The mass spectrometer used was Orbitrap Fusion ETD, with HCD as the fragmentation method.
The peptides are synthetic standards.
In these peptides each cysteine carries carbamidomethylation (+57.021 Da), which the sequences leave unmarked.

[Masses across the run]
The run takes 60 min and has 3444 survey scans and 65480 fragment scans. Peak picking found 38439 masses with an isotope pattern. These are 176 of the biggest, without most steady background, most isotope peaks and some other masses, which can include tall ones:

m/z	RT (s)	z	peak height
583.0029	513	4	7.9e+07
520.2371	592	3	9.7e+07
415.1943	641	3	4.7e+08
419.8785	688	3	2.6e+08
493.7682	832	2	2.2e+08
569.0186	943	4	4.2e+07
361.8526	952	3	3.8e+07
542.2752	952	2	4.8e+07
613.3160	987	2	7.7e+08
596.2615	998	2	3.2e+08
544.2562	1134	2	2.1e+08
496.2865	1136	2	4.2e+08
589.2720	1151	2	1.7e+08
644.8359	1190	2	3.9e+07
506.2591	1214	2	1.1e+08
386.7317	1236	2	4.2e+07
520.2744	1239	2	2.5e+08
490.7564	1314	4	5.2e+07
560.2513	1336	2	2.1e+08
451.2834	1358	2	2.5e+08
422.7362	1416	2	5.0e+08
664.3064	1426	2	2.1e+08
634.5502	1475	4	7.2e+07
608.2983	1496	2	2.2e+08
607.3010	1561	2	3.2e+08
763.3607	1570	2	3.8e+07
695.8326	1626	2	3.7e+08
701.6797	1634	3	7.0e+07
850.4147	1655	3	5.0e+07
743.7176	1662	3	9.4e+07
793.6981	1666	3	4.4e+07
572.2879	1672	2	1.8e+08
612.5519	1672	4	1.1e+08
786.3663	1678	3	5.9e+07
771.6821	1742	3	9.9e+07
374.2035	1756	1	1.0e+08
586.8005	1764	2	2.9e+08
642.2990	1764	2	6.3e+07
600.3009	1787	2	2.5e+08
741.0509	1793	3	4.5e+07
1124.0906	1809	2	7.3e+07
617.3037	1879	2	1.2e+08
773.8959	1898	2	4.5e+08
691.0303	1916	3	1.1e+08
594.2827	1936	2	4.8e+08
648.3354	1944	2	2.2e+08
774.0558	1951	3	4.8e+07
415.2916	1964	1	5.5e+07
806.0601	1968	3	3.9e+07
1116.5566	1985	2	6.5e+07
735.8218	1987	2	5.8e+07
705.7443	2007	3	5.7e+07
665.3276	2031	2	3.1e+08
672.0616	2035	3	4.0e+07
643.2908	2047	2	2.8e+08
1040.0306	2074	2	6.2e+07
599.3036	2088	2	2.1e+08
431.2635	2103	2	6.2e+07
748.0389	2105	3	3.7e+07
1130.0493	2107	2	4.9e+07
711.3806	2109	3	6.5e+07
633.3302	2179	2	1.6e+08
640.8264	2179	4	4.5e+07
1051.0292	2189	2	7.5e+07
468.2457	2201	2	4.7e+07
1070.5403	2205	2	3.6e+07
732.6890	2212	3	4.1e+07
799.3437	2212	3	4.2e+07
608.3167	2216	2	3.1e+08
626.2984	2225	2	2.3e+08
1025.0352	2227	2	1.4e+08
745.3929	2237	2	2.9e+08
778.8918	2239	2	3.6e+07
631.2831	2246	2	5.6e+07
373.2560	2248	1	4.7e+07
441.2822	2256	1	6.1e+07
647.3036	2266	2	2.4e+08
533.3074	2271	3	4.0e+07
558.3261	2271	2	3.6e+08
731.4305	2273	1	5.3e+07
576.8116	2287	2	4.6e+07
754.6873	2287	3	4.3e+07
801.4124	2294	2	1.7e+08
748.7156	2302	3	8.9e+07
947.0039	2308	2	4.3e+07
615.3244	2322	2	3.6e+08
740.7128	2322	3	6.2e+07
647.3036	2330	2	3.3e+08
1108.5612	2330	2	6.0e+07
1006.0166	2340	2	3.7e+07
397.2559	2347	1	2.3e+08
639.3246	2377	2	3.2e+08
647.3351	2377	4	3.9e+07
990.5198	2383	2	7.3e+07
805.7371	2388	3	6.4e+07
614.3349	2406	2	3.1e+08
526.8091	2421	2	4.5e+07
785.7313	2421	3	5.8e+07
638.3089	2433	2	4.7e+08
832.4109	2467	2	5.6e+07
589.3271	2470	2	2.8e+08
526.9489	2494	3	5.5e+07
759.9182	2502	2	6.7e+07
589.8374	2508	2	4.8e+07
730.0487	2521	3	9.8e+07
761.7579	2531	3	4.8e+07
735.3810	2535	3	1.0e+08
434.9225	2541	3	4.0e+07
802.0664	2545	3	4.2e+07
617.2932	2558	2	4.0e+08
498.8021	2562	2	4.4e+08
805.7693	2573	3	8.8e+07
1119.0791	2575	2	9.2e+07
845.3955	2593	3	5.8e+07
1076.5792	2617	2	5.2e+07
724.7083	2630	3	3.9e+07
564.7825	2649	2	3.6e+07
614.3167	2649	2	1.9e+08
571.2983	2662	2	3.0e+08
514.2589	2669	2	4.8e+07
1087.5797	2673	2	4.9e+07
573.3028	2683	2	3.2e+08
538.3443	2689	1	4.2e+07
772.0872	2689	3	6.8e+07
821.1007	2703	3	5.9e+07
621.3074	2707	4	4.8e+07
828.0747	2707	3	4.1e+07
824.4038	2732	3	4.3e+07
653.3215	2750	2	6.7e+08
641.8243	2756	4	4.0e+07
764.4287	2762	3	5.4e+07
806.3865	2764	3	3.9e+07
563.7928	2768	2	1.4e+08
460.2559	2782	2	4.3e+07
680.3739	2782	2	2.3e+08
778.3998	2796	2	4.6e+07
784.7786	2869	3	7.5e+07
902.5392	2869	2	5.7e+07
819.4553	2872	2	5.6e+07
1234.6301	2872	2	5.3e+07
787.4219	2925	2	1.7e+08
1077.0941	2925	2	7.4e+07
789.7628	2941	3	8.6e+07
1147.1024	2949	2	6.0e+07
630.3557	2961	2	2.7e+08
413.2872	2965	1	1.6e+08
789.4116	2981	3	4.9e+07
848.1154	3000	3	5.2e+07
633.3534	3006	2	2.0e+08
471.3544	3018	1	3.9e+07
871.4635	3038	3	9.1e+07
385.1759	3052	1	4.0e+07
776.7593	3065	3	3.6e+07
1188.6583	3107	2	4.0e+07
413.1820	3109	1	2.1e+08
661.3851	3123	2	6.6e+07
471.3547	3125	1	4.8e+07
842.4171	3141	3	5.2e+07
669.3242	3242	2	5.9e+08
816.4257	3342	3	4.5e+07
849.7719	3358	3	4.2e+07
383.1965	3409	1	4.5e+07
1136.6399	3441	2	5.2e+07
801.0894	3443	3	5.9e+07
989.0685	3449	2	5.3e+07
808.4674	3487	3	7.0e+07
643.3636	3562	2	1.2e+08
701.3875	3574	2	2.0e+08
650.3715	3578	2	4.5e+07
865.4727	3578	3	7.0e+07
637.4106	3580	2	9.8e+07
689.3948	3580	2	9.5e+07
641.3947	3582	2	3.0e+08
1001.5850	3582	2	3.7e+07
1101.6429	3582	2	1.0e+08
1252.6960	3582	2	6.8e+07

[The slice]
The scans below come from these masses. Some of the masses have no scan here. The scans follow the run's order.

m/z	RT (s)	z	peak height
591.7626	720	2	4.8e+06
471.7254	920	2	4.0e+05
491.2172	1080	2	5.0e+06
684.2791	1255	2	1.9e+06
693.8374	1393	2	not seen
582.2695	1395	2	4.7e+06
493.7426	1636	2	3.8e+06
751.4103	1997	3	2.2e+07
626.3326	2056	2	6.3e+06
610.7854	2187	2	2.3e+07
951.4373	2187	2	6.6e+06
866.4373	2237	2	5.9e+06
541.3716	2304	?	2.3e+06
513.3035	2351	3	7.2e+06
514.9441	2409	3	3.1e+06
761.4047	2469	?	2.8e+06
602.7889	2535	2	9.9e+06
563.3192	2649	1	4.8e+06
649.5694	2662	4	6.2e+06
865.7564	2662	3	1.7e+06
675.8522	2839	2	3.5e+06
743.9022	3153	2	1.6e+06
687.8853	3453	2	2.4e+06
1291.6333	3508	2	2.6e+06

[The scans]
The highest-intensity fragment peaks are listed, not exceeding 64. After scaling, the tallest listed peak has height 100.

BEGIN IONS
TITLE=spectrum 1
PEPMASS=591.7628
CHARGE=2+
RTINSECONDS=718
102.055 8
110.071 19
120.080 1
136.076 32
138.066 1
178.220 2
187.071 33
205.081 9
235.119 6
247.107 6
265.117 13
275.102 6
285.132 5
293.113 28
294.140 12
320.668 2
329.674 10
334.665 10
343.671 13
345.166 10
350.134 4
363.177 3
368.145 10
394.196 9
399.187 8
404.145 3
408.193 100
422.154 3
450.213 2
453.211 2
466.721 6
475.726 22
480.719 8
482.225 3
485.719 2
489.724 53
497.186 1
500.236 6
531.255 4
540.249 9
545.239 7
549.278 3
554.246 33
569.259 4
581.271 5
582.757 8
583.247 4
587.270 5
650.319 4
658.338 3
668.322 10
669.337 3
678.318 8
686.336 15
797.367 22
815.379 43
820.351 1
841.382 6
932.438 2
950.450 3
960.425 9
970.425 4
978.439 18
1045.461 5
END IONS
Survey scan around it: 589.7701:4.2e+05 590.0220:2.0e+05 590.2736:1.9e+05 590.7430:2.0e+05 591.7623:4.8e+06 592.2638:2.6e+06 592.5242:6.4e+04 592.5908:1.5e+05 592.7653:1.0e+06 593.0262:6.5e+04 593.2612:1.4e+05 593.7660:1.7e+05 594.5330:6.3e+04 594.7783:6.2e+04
Suggested sequence: HPQHSVEYEG
Match confidence: 99%
Competing matches: -
Explained peaks:
  408.193 b7 2+
  489.724 b8 2+
  815.379 b7
  187.071 y2-H2O
  554.246 b9 2+
  136.076 Y immonium
  293.113 int(EY)
  797.367 b7-H2O
  110.071 H immonium
  978.439 b8
  686.336 b6
  343.671 b6 2+
  265.117 int(EY-CO)
  294.140 b5 2+
  368.145 y3
  345.166 b3-H2O
  668.322 b6-H2O
  334.665 b6-H2O 2+
  960.425 b8-H2O
  205.081 y2
  399.187 b7-H2O 2+
  480.719 b8-H2O 2+
  582.757 precursor-H2O 2+
  102.055 E immonium
  678.318 int(PQHSVE)
  545.239 b9-H2O 2+
  235.119 b2
  275.102 int(EY-H2O)
  500.236 b4
  1045.461 y9
  587.270 b5
  285.132 b5-H2O 2+
  583.247 precursor-NH3 2+
  350.134 y3-H2O
  569.259 b5-H2O
  404.145 int(EYE-H2O)
  549.278 int(PQHSV)
  422.154 int(EYE)
  482.225 b4-H2O
  658.338 a6
  363.177 b3
  669.337 b6-H2O iso1
  950.450 a8
  453.211 int(HSVE)
  450.213 int(PQHS)
  497.186 y4
  820.351 y7

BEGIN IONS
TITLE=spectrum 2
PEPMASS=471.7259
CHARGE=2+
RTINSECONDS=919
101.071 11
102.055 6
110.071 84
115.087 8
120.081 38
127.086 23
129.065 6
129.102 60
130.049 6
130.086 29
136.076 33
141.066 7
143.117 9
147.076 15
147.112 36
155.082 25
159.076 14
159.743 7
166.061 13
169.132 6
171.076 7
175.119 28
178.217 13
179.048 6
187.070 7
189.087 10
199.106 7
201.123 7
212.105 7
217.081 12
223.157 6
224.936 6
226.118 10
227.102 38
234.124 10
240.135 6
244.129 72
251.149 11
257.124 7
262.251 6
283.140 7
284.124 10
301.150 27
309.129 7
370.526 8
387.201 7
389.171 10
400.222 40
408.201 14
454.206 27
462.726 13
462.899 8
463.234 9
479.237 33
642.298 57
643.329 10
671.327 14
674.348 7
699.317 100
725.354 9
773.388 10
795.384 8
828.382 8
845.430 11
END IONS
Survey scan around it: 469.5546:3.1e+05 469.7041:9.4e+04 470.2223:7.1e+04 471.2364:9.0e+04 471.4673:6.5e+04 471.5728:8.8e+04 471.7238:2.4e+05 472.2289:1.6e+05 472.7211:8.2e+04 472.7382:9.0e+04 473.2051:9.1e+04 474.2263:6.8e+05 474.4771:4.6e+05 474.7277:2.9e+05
Suggested sequence: GGGHVAYGPQ
Match confidence: 99%
Competing matches: -
Explained peaks:
  699.317 b8
  110.071 H immonium
  244.129 y2
  642.298 b7
  227.102 y2-NH3
  136.076 Y immonium
  479.237 b6
  301.150 y3
  155.082 int(GP)
  127.086 int(GP-CO)
  147.076 y1
  671.327 a8
  408.201 b5
  462.726 precursor-H2O 2+
  101.071 Q immonium
  226.118 y2-H2O
  284.124 y3-NH3
  463.234 precursor-H2O 2+ iso1
  309.129 b4
  283.140 y3-H2O
  129.065 y1-H2O
  130.049 y1-NH3

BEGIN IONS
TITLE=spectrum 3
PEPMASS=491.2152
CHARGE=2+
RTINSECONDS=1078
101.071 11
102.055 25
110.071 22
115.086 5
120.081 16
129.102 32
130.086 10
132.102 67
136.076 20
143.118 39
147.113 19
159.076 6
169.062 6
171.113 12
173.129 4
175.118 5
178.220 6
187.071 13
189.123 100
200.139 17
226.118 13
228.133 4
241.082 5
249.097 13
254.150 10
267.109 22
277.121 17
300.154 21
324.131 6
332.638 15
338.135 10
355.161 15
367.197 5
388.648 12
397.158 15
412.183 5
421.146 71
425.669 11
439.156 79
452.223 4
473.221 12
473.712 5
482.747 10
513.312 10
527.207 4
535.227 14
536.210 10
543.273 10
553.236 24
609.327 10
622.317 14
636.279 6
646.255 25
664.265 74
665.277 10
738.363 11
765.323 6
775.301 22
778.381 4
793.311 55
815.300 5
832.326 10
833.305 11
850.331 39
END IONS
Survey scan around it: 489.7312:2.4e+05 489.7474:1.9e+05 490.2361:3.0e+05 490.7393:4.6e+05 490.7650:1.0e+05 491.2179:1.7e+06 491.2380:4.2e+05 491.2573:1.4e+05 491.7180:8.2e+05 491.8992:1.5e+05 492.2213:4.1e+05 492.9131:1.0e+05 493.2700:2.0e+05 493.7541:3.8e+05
Suggested sequence: EHGDPQEGL
Match confidence: 99%
Competing matches: -
Explained peaks:
  189.123 y2
  439.156 b4
  664.265 b6
  421.146 b4-H2O
  132.102 y1
  793.311 b7
  850.331 b8
  102.055 a1
  646.255 b6-H2O
  110.071 H immonium
  267.109 b2
  775.301 b7-H2O
  300.154 y3-H2O
  355.161 int(PQE)
  397.158 b7 2+
  332.638 b6 2+
  226.118 int(PQ)
  187.071 int(EG)
  249.097 b2-H2O
  388.648 b7-NH3 2+
  171.113 y2-H2O
  101.071 Q immonium
  425.669 b8 2+
  833.305 b8-NH3
  543.273 y5
  832.326 b8-H2O
  665.277 b6 iso1
  536.210 b5
  159.076 int(EG-CO)
  765.323 a7
  324.131 b3
  636.279 a6
  169.062 int(EG-H2O)
  412.183 int(PQEG)

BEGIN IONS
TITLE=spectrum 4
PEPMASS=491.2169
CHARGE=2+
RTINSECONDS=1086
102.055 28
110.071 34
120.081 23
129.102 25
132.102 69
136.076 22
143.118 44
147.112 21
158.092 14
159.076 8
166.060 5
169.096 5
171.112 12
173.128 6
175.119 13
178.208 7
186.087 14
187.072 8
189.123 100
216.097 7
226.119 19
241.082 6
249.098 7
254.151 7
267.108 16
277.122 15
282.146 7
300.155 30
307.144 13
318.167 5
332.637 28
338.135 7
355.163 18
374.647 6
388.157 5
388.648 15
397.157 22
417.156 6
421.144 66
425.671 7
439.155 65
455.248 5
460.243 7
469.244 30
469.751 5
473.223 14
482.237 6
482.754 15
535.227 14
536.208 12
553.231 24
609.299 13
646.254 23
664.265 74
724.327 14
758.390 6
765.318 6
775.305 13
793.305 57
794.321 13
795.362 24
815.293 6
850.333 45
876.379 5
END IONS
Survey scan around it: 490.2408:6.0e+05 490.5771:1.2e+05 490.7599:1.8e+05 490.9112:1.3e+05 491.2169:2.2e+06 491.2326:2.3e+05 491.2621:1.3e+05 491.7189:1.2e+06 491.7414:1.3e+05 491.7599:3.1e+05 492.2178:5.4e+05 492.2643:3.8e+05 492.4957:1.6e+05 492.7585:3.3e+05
Same precursor as scan 3 and at about the same time. Recurring here: scan 3's b6, b6 2+, b7, b7 2+, b8, b8 2+, y1 and y2.
Suggested sequence: EHGDPQEGL
Match confidence: 99%
Competing matches: -
Explained peaks:
  189.123 y2
  664.265 b6
  132.102 y1
  421.144 b4-H2O
  439.155 b4
  793.305 b7
  850.333 b8
  110.071 H immonium
  300.155 y3-H2O
  332.637 b6 2+
  102.055 a1
  646.254 b6-H2O
  397.157 b7 2+
  226.119 int(PQ)
  355.163 int(PQE)
  267.108 b2
  388.648 b7-NH3 2+
  775.305 b7-H2O
  794.321 b7 iso1
  171.112 y2-H2O
  536.208 b5
  159.076 int(EG-CO)
  187.072 int(EG)
  425.671 b8 2+
  249.098 b2-H2O
  765.318 a7
  417.156 b8-NH3 2+
  388.157 b7-H2O 2+
  318.167 y3

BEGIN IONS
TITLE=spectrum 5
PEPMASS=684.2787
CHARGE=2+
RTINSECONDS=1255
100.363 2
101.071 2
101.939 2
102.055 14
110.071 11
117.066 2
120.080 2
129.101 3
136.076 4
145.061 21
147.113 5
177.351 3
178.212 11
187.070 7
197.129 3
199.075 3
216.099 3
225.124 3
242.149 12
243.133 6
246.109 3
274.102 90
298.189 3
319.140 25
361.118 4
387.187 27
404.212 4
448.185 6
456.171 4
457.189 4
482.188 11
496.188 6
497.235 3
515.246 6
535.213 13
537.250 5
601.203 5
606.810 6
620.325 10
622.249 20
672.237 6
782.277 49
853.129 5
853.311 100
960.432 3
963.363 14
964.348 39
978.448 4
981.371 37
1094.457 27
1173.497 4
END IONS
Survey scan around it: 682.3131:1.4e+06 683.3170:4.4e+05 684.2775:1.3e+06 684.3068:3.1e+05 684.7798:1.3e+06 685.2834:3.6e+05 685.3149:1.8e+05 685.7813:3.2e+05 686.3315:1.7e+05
Suggested sequence: SGELQACSSEHY
Match confidence: 99%
Competing matches: -
Explained peaks:
  853.311 y7
  274.102 b3
  782.277 y6
  964.348 y8-NH3
  981.371 y8
  387.187 b4
  1094.457 y9
  319.140 y2
  145.061 b2
  622.249 y5
  102.055 E immonium
  963.363 y8-H2O
  535.213 y4
  242.149 int(LQ)
  110.071 H immonium
  482.188 y8-H2O 2+
  187.070 int(GE)
  243.133 int(EL)
  515.246 b5
  448.185 y3
  136.076 Y immonium
  225.124 int(EL-H2O)
  497.235 b5-H2O
  246.109 a3
  117.066 a2
  101.071 Q immonium

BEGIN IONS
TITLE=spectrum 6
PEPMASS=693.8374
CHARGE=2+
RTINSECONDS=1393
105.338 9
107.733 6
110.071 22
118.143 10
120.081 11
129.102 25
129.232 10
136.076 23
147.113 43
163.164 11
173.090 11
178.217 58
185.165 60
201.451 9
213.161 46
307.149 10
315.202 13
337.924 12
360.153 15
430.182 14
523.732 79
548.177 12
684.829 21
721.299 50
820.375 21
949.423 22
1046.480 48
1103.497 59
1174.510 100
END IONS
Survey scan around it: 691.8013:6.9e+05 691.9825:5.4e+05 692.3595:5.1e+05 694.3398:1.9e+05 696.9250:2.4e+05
Suggested sequence: LVAGPEVEEQCR
Match confidence: 99%
Competing matches: -
Explained peaks:
  1174.510 y10
  523.732 y8 2+
  185.165 a2
  1103.497 y9
  721.299 y5
  1046.480 y8
  213.161 b2
  949.423 y7
  684.829 precursor-H2O 2+
  820.375 y6

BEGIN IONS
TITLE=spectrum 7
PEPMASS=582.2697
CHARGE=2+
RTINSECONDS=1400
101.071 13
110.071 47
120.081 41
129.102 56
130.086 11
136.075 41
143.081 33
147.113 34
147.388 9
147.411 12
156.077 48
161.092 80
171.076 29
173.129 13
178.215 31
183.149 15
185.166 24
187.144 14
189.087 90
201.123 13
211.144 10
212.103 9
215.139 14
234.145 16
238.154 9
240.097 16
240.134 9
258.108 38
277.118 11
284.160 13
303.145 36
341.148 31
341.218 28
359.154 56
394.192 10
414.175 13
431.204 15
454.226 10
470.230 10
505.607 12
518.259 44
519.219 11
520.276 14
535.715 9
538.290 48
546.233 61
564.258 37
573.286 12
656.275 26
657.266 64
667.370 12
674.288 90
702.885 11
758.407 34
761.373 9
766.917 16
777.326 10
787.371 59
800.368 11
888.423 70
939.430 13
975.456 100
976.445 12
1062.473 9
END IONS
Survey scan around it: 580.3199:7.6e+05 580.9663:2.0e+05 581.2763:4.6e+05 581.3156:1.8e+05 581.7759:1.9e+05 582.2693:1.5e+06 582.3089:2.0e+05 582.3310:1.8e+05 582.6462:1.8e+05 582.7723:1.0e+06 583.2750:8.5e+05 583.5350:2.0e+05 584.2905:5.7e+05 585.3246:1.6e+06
Suggested sequence: TSSTIQDQFH
Match confidence: 99%
Competing matches: -
Explained peaks:
  975.456 y8
  189.087 b2
  674.288 y5
  161.092 a2
  888.423 y7
  657.266 y5-NH3
  546.233 y4
  787.371 y6
  359.154 b4-H2O
  156.077 y1
  110.071 H immonium
  120.081 F immonium
  258.108 b3-H2O
  303.145 y2
  171.076 b2-H2O
  656.275 y5-H2O
  431.204 y3
  187.144 int(TI-CO)
  215.139 int(TI)
  414.175 y3-NH3
  101.071 Q immonium
  976.445 y8 iso1
  519.219 int(QDQF)
  394.192 y6 2+
  1062.473 y9

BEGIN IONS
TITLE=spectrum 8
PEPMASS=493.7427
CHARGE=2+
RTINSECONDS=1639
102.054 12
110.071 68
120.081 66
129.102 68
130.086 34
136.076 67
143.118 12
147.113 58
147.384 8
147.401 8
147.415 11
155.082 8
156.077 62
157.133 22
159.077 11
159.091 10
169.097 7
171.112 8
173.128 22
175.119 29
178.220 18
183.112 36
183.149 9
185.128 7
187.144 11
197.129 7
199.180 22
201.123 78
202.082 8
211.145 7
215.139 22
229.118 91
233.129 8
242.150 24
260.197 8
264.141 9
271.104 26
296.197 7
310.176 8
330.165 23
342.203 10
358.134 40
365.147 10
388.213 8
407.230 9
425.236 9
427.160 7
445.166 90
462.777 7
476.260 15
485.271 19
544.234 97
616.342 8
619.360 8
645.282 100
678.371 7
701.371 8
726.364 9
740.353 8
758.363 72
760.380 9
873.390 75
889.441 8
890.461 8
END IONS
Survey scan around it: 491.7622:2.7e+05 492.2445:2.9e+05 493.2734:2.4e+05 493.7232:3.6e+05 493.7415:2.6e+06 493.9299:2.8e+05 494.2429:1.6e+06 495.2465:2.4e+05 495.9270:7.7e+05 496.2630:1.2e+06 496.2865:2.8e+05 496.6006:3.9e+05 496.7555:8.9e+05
Suggested sequence: IDLTVSSDH
Match confidence: 99%
Competing matches: -
Explained peaks:
  645.282 y6
  544.234 y5
  229.118 b2
  445.166 y4
  201.123 a2
  873.390 y8
  758.363 y7
  110.071 H immonium
  156.077 y1
  358.134 y3
  271.104 y2
  330.165 int(DLT)
  215.139 int(LT)
  187.144 int(LT-CO)
  342.203 b3
  425.236 b4-H2O
  740.353 y7-H2O
  197.129 int(LT-H2O)
  427.160 y4-H2O

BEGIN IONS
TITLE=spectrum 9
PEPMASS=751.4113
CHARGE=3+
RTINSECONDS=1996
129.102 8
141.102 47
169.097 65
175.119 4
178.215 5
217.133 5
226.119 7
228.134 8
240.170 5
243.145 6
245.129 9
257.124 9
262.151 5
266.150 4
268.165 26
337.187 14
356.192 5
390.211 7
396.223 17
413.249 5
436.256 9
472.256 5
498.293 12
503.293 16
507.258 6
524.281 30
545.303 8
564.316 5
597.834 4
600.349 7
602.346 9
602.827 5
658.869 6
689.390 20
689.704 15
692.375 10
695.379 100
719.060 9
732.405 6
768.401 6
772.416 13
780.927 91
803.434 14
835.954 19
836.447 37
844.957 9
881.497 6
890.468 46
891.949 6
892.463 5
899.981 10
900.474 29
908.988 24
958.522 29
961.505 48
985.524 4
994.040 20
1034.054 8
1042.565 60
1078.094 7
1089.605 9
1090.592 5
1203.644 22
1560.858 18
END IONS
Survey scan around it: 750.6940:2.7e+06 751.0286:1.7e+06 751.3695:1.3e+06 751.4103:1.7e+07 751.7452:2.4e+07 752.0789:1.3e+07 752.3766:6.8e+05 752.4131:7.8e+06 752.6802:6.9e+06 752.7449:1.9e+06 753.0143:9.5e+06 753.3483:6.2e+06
Suggested sequence: PAPAVQQPFINKASNSVLQSR
Match confidence: 99%
Competing matches: -
Explained peaks:
  695.379 y19 3+
  780.927 y14 2+
  169.097 b2
  1042.565 y19 2+
  961.505 y9
  141.102 a2
  890.468 y8
  836.447 y15-NH3 2+
  524.281 int(PAVQQ)
  958.522 y17 2+
  900.474 y16-NH3 2+
  268.165 int(PAV)
  908.988 y16 2+
  1203.644 y11
  994.040 y18 2+
  689.390 y6
  835.954 y15-H2O 2+
  1560.858 y14
  396.223 int(PAVQ)
  503.293 y4
  803.434 y7
  337.187 b4
  692.375 b7
  899.981 y16-H2O 2+
  1089.605 y10
  844.957 y15 2+
  436.256 b5
  257.124 int(QQ)
  719.060 y20 3+
  245.129 int(PF)
  545.303 y10 2+
  228.134 int(VQ)
  1034.054 y19-NH3 2+
  1078.094 y20 2+
  390.211 y3
  226.119 int(QP)
  600.349 int(PFINK)
  243.145 y4-H2O 2+
  658.869 y12 2+
  732.405 y13 2+
  356.192 int(VQQ)
  1090.592 y10 iso1
  262.151 y2
  217.133 int(PF-CO)
  472.256 y9-H2O 2+
  564.316 b6
  175.119 y1
  985.524 y18-NH3 2+
  266.150 b3

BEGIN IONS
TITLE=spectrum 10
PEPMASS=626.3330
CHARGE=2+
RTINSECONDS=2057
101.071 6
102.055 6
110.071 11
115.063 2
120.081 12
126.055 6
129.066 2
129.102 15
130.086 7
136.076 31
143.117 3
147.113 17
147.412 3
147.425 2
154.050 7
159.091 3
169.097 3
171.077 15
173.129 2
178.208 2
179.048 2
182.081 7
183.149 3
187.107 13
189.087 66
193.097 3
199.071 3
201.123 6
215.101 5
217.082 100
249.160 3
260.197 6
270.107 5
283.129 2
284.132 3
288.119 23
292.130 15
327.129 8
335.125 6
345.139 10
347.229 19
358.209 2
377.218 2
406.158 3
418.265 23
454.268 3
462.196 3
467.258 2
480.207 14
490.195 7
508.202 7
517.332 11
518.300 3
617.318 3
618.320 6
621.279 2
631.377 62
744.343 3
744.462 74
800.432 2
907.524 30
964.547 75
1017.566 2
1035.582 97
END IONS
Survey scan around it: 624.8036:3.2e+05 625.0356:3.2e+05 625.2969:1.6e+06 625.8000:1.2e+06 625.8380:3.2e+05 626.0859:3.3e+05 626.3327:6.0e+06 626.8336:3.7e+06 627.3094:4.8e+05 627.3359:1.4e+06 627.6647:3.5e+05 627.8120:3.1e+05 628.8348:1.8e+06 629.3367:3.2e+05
Suggested sequence: SEAGYINVASLK
Match confidence: 99%
Competing matches: -
Explained peaks:
  217.082 b2
  1035.582 y10
  964.547 y9
  744.462 y7
  189.087 a2
  631.377 y6
  136.076 Y immonium
  907.524 y8
  288.119 b3
  418.265 y4
  347.229 y3
  147.113 y1
  129.102 y1-H2O
  292.130 int(AGY)
  480.207 a5
  517.332 y5
  345.139 b4
  327.129 b4-H2O
  490.195 b5-H2O
  508.202 b5
  130.086 y1-NH3
  102.055 E immonium
  201.123 int(SL)
  260.197 y2
  101.071 int(AG-CO)
  270.107 b3-H2O
  518.300 y10 2+
  199.071 b2-H2O
  454.268 y8 2+
  173.129 int(SL-CO)
  1017.566 y10-H2O
  129.066 int(AG)

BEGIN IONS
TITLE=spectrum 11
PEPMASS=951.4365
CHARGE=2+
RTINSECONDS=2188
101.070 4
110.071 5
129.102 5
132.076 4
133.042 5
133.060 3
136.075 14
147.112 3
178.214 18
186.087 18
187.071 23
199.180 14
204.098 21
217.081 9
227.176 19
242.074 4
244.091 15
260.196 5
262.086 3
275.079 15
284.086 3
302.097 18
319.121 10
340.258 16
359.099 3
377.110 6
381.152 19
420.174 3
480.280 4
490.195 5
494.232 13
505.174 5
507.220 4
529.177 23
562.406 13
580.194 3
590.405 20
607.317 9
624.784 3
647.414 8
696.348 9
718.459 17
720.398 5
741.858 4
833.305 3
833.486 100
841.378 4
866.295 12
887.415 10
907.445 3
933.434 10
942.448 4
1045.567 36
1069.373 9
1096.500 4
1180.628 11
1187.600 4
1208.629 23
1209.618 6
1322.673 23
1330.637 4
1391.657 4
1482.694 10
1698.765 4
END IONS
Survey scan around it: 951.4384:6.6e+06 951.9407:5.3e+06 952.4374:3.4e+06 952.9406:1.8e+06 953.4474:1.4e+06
Suggested sequence: LLLLHGADPDYNCTDQG
Match confidence: 99%
Competing matches: -
Explained peaks:
  833.486 b8
  1045.567 b10
  1322.673 b12
  187.071 y2-NH3
  1208.629 b11
  204.098 y2
  590.405 b5
  227.176 b2
  381.152 int(HGAD)
  186.087 y2-H2O
  302.097 y3-NH3
  718.459 b7
  340.258 b3
  275.079 int(NC)
  244.091 int(DQ)
  136.075 Y immonium
  199.180 a2
  562.406 a5
  1180.628 a11
  1482.694 b13
  319.121 y3
  1069.373 y9
  217.081 int(TD)
  647.414 b6
  377.110 int(CTD)
  1209.618 b11 iso1
  505.174 int(CTDQ)
  490.195 int(PDYN)
  110.071 H immonium
  133.042 C(cam) immonium
  101.070 Q immonium
  942.448 precursor-H2O 2+
  1698.765 b15
  741.858 b13 2+
  841.378 b15-NH3 2+
  580.194 y5
  359.099 int(CTD-H2O)
  420.174 y4
  262.086 int(CT)

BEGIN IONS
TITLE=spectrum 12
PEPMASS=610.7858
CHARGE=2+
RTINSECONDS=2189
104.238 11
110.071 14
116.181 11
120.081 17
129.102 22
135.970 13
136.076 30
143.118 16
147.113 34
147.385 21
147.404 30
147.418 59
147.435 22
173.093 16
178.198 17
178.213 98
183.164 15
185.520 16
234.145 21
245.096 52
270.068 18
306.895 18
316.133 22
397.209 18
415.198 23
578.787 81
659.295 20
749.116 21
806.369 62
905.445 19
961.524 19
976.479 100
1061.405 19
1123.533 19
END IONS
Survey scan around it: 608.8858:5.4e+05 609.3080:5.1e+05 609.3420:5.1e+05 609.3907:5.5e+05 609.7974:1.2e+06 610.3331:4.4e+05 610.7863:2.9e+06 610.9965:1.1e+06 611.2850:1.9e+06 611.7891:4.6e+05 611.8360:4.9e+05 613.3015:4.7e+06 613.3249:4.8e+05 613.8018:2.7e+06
Suggested sequence: PM[Oxidation]AVFFDYSK
Match confidence: 99%
Competing matches: -
Explained peaks:
  976.479 y8
  578.787 precursor-CH4SO 2+
  806.369 y6
  245.096 b2
  147.113 y1
  136.076 Y immonium
  415.198 b4
  129.102 y1-H2O
  316.133 b3
  234.145 y2
  905.445 y7
  397.209 y3
  120.081 F immonium

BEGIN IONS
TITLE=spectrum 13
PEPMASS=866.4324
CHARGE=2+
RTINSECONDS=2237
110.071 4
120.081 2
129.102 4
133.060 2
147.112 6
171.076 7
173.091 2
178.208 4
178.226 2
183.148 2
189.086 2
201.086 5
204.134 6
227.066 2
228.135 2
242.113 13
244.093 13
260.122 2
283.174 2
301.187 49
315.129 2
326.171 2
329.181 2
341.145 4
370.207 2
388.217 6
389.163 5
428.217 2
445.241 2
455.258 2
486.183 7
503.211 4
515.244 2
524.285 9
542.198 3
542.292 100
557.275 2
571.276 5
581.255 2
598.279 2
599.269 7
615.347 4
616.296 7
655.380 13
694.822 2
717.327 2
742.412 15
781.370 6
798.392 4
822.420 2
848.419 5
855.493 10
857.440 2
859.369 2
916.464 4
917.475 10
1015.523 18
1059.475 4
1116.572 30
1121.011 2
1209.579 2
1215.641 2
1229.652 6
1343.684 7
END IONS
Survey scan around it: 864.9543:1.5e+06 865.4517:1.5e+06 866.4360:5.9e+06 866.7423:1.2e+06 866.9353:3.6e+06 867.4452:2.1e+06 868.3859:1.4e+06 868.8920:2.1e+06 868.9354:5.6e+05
Suggested sequence: TSAENLTCLSLPGSPGK
Match confidence: 99%
Competing matches: -
Explained peaks:
  542.292 y6
  301.187 y3
  1116.572 y11
  1015.523 y10
  742.412 y8
  242.113 b3-H2O
  244.093 int(EN)
  655.380 y7
  855.493 y9
  524.285 y6-H2O
  486.183 b5-NH3
  616.296 b6
  1343.684 y13
  171.076 b2-H2O
  599.269 b6-NH3
  1229.652 y12
  147.112 y1
  388.217 y4
  204.134 y2
  201.086 int(AE)
  389.163 b4
  503.211 b5
  129.102 y1-H2O
  1059.475 b10-H2O
  445.241 y5
  859.369 b8-H2O
  598.279 b6-H2O
  857.440 precursor-H2O 2+
  329.181 int(NLT)
  428.217 y5-NH3
  315.129 int(AEN)
  189.086 b2
  228.135 int(NL)
  260.122 b3
  370.207 y4-H2O
  717.327 b7
  283.174 y3-H2O
  173.091 int(AE-CO)

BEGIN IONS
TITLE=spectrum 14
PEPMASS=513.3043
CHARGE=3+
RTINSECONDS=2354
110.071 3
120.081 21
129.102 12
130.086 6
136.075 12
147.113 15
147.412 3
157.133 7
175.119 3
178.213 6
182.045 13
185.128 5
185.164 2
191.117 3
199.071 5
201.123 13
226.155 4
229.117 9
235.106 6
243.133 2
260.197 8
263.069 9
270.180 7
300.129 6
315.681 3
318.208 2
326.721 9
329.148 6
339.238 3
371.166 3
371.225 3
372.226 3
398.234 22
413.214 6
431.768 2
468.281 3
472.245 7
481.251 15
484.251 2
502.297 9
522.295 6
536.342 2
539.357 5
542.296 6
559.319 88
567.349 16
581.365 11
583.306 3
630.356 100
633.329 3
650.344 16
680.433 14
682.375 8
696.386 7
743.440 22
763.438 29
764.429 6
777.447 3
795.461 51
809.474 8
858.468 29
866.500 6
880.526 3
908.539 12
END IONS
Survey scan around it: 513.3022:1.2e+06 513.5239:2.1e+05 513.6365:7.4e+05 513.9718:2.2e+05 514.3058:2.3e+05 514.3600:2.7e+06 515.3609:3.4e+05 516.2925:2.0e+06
Suggested sequence: PKLEVLDLAGNQLK
Match confidence: 99%
Competing matches: -
Explained peaks:
  630.356 y6
  559.319 y5
  795.461 b7
  858.468 y8
  398.234 b7 2+
  743.440 y7
  567.349 b5
  147.113 y1
  680.433 b6
  201.123 int(EV-CO)
  129.102 y1-H2O
  908.539 b8
  229.117 int(EV)
  502.297 y4
  260.197 y2
  157.133 int(LA-CO)
  300.129 int(GNQ)
  130.086 y1-NH3
  542.296 y5-NH3
  413.214 int(GNQL)
  185.128 int(LA)
  539.357 a5
  226.155 b2
  468.281 b4
  777.447 b7-H2O
  371.166 int(AGNQ)
  339.238 b3
  315.681 y6 2+
  372.226 y7 2+
  371.225 y3-NH3
  243.133 int(LE)

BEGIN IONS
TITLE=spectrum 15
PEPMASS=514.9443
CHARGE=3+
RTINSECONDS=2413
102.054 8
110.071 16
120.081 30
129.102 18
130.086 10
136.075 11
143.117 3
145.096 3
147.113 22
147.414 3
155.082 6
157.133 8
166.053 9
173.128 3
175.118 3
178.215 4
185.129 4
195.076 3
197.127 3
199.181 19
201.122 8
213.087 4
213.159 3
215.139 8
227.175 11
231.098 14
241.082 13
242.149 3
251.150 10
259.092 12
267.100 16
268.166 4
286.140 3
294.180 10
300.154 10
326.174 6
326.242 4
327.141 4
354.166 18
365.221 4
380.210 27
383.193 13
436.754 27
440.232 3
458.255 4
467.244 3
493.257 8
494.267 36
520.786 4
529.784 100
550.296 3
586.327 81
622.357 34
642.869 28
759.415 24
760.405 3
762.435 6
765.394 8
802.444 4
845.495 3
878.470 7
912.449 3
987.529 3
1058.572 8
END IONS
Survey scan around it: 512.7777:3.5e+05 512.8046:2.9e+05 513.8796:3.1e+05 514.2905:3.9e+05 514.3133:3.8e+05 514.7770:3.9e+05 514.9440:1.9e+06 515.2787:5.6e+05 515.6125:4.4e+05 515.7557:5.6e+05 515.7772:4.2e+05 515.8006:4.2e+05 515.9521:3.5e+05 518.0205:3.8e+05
Suggested sequence: EELLADLHGTVAFK
Match confidence: 99%
Competing matches: -
Explained peaks:
  529.784 y10 2+
  586.327 y11 2+
  494.267 y9 2+
  622.357 y6
  120.081 F immonium
  642.869 y12 2+
  380.210 y7 2+
  436.754 y8 2+
  759.415 y7
  147.113 y1
  199.181 int(LL-CO)
  129.102 y1-H2O
  354.166 b3-H2O
  110.071 H immonium
  231.098 a2
  241.082 b2-H2O
  259.092 b2
  227.175 int(LL)
  294.180 y2
  130.086 y1-NH3
  300.154 int(LAD)
  251.150 int(LH)
  157.133 int(LA-CO)
  1058.572 y10
  102.054 a1
  201.122 int(TV)
  520.786 y10-H2O 2+
  185.129 int(LA)
  365.221 y3
  987.529 y9
  173.128 int(TV-CO)

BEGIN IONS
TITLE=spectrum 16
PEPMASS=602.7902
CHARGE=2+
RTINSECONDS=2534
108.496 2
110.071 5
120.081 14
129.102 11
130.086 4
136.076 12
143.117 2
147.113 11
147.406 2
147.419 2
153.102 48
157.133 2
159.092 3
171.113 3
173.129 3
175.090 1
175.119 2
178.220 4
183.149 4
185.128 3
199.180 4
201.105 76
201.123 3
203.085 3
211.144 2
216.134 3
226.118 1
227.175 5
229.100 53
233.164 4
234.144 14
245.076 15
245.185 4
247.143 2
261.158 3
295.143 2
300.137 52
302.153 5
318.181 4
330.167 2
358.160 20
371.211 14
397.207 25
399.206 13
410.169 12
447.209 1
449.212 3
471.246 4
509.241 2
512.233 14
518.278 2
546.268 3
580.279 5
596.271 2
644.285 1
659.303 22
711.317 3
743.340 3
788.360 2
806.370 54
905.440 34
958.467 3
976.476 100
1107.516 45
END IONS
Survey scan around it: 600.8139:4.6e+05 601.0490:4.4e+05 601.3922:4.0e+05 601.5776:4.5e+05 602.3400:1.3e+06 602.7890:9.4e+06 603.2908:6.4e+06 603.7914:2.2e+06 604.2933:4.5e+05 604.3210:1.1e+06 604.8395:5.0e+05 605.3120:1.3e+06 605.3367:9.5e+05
Against scan 12, this peptide measures about 15.99 Da lighter. Recurring here: that scan's y1, y2, y3, y6, y7 and y8. Shifted by that mass: scan 12's b2 to 229.100, b3 to 300.137, b4 to 399.206.
Suggested sequence: PMAVFFDYSK
Match confidence: 99%
Competing matches: -
Explained peaks:
  976.476 y8
  201.105 a2
  806.370 y6
  229.100 b2
  300.137 b3
  1107.516 y9
  905.440 y7
  397.207 y3
  659.303 y5
  120.081 F immonium
  371.211 a4
  512.233 y4
  234.144 y2
  399.206 b4
  410.169 int(FFD)
  136.076 Y immonium
  147.113 y1
  129.102 y1-H2O
  302.153 int(MAV)
  318.181 int(AVF)
  130.086 y1-NH3
  203.085 int(MA)
  216.134 y2-H2O
  958.467 y8-H2O
  171.113 int(AV)
  143.117 int(AV-CO)
  509.241 int(VFFD)
  788.360 y6-H2O
  247.143 int(VF)
  295.143 int(FF)
  175.090 int(MA-CO)

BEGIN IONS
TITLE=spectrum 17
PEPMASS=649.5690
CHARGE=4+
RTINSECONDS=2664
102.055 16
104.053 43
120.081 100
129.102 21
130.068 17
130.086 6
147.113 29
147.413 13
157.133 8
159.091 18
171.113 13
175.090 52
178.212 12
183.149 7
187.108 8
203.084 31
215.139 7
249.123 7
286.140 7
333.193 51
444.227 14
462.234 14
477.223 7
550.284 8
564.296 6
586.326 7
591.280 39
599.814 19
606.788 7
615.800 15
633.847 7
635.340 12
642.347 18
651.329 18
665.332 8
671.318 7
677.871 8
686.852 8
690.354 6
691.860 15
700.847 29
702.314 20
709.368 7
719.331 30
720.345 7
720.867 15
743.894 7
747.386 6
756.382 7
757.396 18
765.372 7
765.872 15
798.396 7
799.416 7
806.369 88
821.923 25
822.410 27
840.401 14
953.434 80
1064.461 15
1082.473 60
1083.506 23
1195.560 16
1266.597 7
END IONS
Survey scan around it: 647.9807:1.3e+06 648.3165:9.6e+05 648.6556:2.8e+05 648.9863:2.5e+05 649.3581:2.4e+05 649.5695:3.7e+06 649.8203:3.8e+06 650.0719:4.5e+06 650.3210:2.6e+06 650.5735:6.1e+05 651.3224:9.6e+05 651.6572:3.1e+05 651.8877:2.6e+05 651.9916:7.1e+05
Suggested sequence: MATQGHLTFKDVAIEFSQEEWK
Match confidence: 99%
Competing matches: -
Explained peaks:
  120.081 F immonium
  806.369 y6
  953.434 y7
  1082.473 y8
  175.090 a2
  333.193 y2
  104.053 M immonium
  591.280 y4
  203.084 b2
  719.331 y5
  147.113 y1
  700.847 b13 2+
  821.923 b15 2+
  129.102 y1-H2O
  702.314 y5-NH3
  159.091 W immonium
  757.396 b14 2+
  1195.560 y9
  102.055 E immonium
  1064.461 y8-H2O
  615.800 b11 2+
  444.227 y3-H2O
  840.401 b8
  462.234 y3
  171.113 int(VA)
  665.332 b12 2+
  286.140 int(DVA)
  720.345 y5 iso1
  477.223 y7 2+
  215.139 int(LT)
  249.123 int(TF)
  798.396 y20 3+
  1266.597 y10
  606.788 b11-H2O 2+
  130.086 y1-NH3

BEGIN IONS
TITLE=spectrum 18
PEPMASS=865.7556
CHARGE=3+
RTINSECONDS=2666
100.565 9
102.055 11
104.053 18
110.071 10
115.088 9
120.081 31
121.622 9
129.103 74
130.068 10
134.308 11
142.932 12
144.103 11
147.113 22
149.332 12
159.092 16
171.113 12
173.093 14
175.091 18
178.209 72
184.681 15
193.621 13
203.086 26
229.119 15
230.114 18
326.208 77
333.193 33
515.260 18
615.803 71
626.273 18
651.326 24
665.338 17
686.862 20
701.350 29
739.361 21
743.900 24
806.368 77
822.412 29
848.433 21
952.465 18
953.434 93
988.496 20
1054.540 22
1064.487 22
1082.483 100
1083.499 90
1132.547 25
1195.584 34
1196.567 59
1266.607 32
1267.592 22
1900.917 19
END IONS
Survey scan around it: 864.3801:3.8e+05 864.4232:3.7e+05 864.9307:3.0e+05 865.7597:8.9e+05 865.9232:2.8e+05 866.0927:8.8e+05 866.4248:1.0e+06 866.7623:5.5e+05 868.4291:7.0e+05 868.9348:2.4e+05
The same neutral mass as scan 17, in a different charge state and at about the same time. Shared peaks include that scan's b12 2+, y1, y2, y6, y7, y8, y9 and y10.
Suggested sequence: MATQGHLTFKDVAIEFSQEEWK
Match confidence: 99%
Competing matches: -
Explained peaks:
  1082.483 y8
  953.434 y7
  1083.499 y8 iso1
  806.368 y6
  129.103 y1-H2O
  615.803 b11 2+
  1195.584 y9
  333.193 y2
  1266.607 y10
  120.081 F immonium
  203.086 b2
  1267.592 y10 iso1
  147.113 y1
  1064.487 y8-H2O
  739.361 b7
  175.091 a2
  104.053 M immonium
  230.114 int(TQ)
  626.273 b6
  665.338 b12 2+
  159.092 W immonium
  173.093 int(AT)
  171.113 int(VA)
  102.055 E immonium
  110.071 H immonium

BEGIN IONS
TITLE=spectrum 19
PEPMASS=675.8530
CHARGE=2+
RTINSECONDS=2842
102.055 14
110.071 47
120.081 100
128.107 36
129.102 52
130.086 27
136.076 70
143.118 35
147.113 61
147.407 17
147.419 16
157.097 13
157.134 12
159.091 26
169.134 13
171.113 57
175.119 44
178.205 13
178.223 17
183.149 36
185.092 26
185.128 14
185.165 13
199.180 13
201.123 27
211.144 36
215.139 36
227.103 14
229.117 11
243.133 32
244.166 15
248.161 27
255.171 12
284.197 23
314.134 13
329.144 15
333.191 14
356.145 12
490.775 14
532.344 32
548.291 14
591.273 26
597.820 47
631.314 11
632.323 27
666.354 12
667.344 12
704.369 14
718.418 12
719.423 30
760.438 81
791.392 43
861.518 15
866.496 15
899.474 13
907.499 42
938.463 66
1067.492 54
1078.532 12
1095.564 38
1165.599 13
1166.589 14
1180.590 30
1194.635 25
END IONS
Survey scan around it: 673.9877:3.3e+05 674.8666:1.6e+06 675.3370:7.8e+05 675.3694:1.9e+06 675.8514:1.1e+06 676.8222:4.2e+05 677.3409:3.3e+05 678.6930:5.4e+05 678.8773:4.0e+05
Suggested sequence: VAIEFSLEEWK
Match confidence: 99%
Competing matches: -
Explained peaks:
  120.081 F immonium
  938.463 y7
  147.113 y1
  171.113 b2
  1067.492 y8
  129.102 y1-H2O
  791.392 y6
  143.118 a2
  1180.590 y9
  130.086 y1-NH3
  159.091 W immonium
  591.273 y4
  284.197 b3
  102.055 E immonium
  704.369 y5
  333.191 y2
  667.344 precursor-NH3 2+

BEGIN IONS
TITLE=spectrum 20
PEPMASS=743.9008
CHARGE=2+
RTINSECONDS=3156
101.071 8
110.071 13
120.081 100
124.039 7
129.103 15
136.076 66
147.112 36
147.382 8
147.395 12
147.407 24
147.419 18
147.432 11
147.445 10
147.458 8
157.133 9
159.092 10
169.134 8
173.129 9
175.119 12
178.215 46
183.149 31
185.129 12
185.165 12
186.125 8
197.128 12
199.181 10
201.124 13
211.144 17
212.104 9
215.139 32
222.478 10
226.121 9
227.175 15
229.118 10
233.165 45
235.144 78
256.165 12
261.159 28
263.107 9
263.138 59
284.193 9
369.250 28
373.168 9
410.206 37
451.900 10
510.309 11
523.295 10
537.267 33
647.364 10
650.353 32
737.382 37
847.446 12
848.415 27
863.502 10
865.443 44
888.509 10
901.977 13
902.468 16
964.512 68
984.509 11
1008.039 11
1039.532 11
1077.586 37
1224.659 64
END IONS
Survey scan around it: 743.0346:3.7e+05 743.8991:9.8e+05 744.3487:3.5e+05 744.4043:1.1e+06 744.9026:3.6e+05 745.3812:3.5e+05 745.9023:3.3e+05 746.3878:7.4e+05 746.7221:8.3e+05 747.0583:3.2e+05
Suggested sequence: YVFLVQSIFQDK
Match confidence: 99%
Competing matches: -
Explained peaks:
  120.081 F immonium
  235.144 a2
  964.512 y8
  136.076 Y immonium
  1224.659 y10
  263.138 b2
  233.165 int(FL-CO)
  865.443 y7
  737.382 y6
  410.206 b3
  1077.586 y9
  147.112 y1
  537.267 y4
  650.353 y5
  261.159 int(FL)
  848.415 y7-NH3
  129.103 y1-H2O
  201.124 int(SI)
  523.295 b4
  173.129 int(SI-CO)
  373.168 y3-NH3
  101.071 Q immonium

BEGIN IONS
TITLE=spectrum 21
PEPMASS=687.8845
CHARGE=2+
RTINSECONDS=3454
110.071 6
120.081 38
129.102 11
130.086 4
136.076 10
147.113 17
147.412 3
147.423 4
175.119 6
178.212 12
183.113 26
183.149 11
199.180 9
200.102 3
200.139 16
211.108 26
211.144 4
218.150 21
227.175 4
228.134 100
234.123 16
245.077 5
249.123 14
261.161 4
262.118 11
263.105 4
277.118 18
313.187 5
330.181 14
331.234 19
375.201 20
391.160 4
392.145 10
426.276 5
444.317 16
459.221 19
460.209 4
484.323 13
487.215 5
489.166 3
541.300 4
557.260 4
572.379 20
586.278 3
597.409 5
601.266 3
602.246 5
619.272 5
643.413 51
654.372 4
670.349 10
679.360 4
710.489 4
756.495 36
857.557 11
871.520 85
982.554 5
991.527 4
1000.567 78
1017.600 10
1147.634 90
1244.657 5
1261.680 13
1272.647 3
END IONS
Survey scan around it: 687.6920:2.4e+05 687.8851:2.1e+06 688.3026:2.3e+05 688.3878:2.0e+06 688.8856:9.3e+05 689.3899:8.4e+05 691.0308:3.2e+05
Suggested sequence: LNFEDLAQLLAK
Match confidence: 99%
Competing matches: -
Explained peaks:
  228.134 b2
  1147.634 y10
  871.520 y8
  1000.567 y9
  643.413 y6
  120.081 F immonium
  756.495 y7
  211.108 b2-NH3
  218.150 y2
  375.201 b3
  572.379 y5
  331.234 y3
  277.118 int(FE)
  147.113 y1
  200.139 a2
  234.123 int(NF-CO)
  444.317 y4
  249.123 int(FE-CO)
  1261.680 y11
  129.102 y1-H2O
  262.118 int(NF)
  392.145 int(FED)
  199.180 int(LL-CO)
  313.187 int(LAQ)
  602.246 b5-NH3
  982.554 y9-H2O
  1244.657 y11-NH3
  487.215 b4-NH3
  245.077 int(ED)
  426.276 int(LAQL)
  619.272 b5
  130.086 y1-NH3
  227.175 int(LL)
  391.160 int(NFE)
  601.266 b5-H2O
  200.102 int(AQ)

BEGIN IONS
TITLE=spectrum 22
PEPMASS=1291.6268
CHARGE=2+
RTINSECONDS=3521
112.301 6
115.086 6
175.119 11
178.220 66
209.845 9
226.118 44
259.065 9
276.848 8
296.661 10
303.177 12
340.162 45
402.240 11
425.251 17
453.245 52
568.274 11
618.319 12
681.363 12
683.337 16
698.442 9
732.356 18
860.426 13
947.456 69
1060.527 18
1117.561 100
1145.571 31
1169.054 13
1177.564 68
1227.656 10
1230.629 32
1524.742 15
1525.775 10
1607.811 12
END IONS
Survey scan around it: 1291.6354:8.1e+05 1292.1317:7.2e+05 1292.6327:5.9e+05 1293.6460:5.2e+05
Suggested sequence: DIPQNITEFFM[Oxidation]LGLSQNSEVQR
Match confidence: 99%
Competing matches: -
Explained peaks:
  1117.561 y10
  947.456 y8
  1177.564 y20 2+
  453.245 int(IPQN)
  340.162 int(PQN)
  226.118 int(PQ)
  1230.629 y11
  1145.571 y20-CH4SO 2+
  1060.527 y9
  732.356 y6
  683.337 int(PQNITE)
  1524.742 y13
  1169.054 y20-NH3 2+
  860.426 y7
  618.319 y5
  1607.811 y14-CH4SO
  681.363 b6
  303.177 y2
  175.119 y1
  402.240 y3
  568.274 b5

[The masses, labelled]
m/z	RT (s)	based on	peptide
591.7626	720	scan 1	HPQHSVEYEG
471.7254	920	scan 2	GGGHVAYGPQ
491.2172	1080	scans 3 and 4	EHGDPQEGL
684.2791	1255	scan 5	SGELQACSSEHY
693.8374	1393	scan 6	LVAGPEVEEQCR
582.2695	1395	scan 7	TSSTIQDQFH
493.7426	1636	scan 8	IDLTVSSDH
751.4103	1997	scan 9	PAPAVQQPFINKASNSVLQSR
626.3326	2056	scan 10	SEAGYINVASLK
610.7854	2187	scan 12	PM[Oxidation]AVFFDYSK
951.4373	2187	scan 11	LLLLHGADPDYNCTDQG
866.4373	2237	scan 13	TSAENLTCLSLPGSPGK
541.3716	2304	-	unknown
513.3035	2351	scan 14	PKLEVLDLAGNQLK
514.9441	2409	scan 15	EELLADLHGTVAFK
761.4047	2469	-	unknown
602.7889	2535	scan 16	PMAVFFDYSK
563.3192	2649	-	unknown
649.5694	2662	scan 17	MATQGHLTFKDVAIEFSQEEWK
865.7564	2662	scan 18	MATQGHLTFKDVAIEFSQEEWK
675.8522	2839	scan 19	VAIEFSLEEWK
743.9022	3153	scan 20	YVFLVQSIFQDK
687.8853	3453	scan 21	LNFEDLAQLLAK
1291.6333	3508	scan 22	DIPQNITEFFM[Oxidation]LGLSQNSEVQR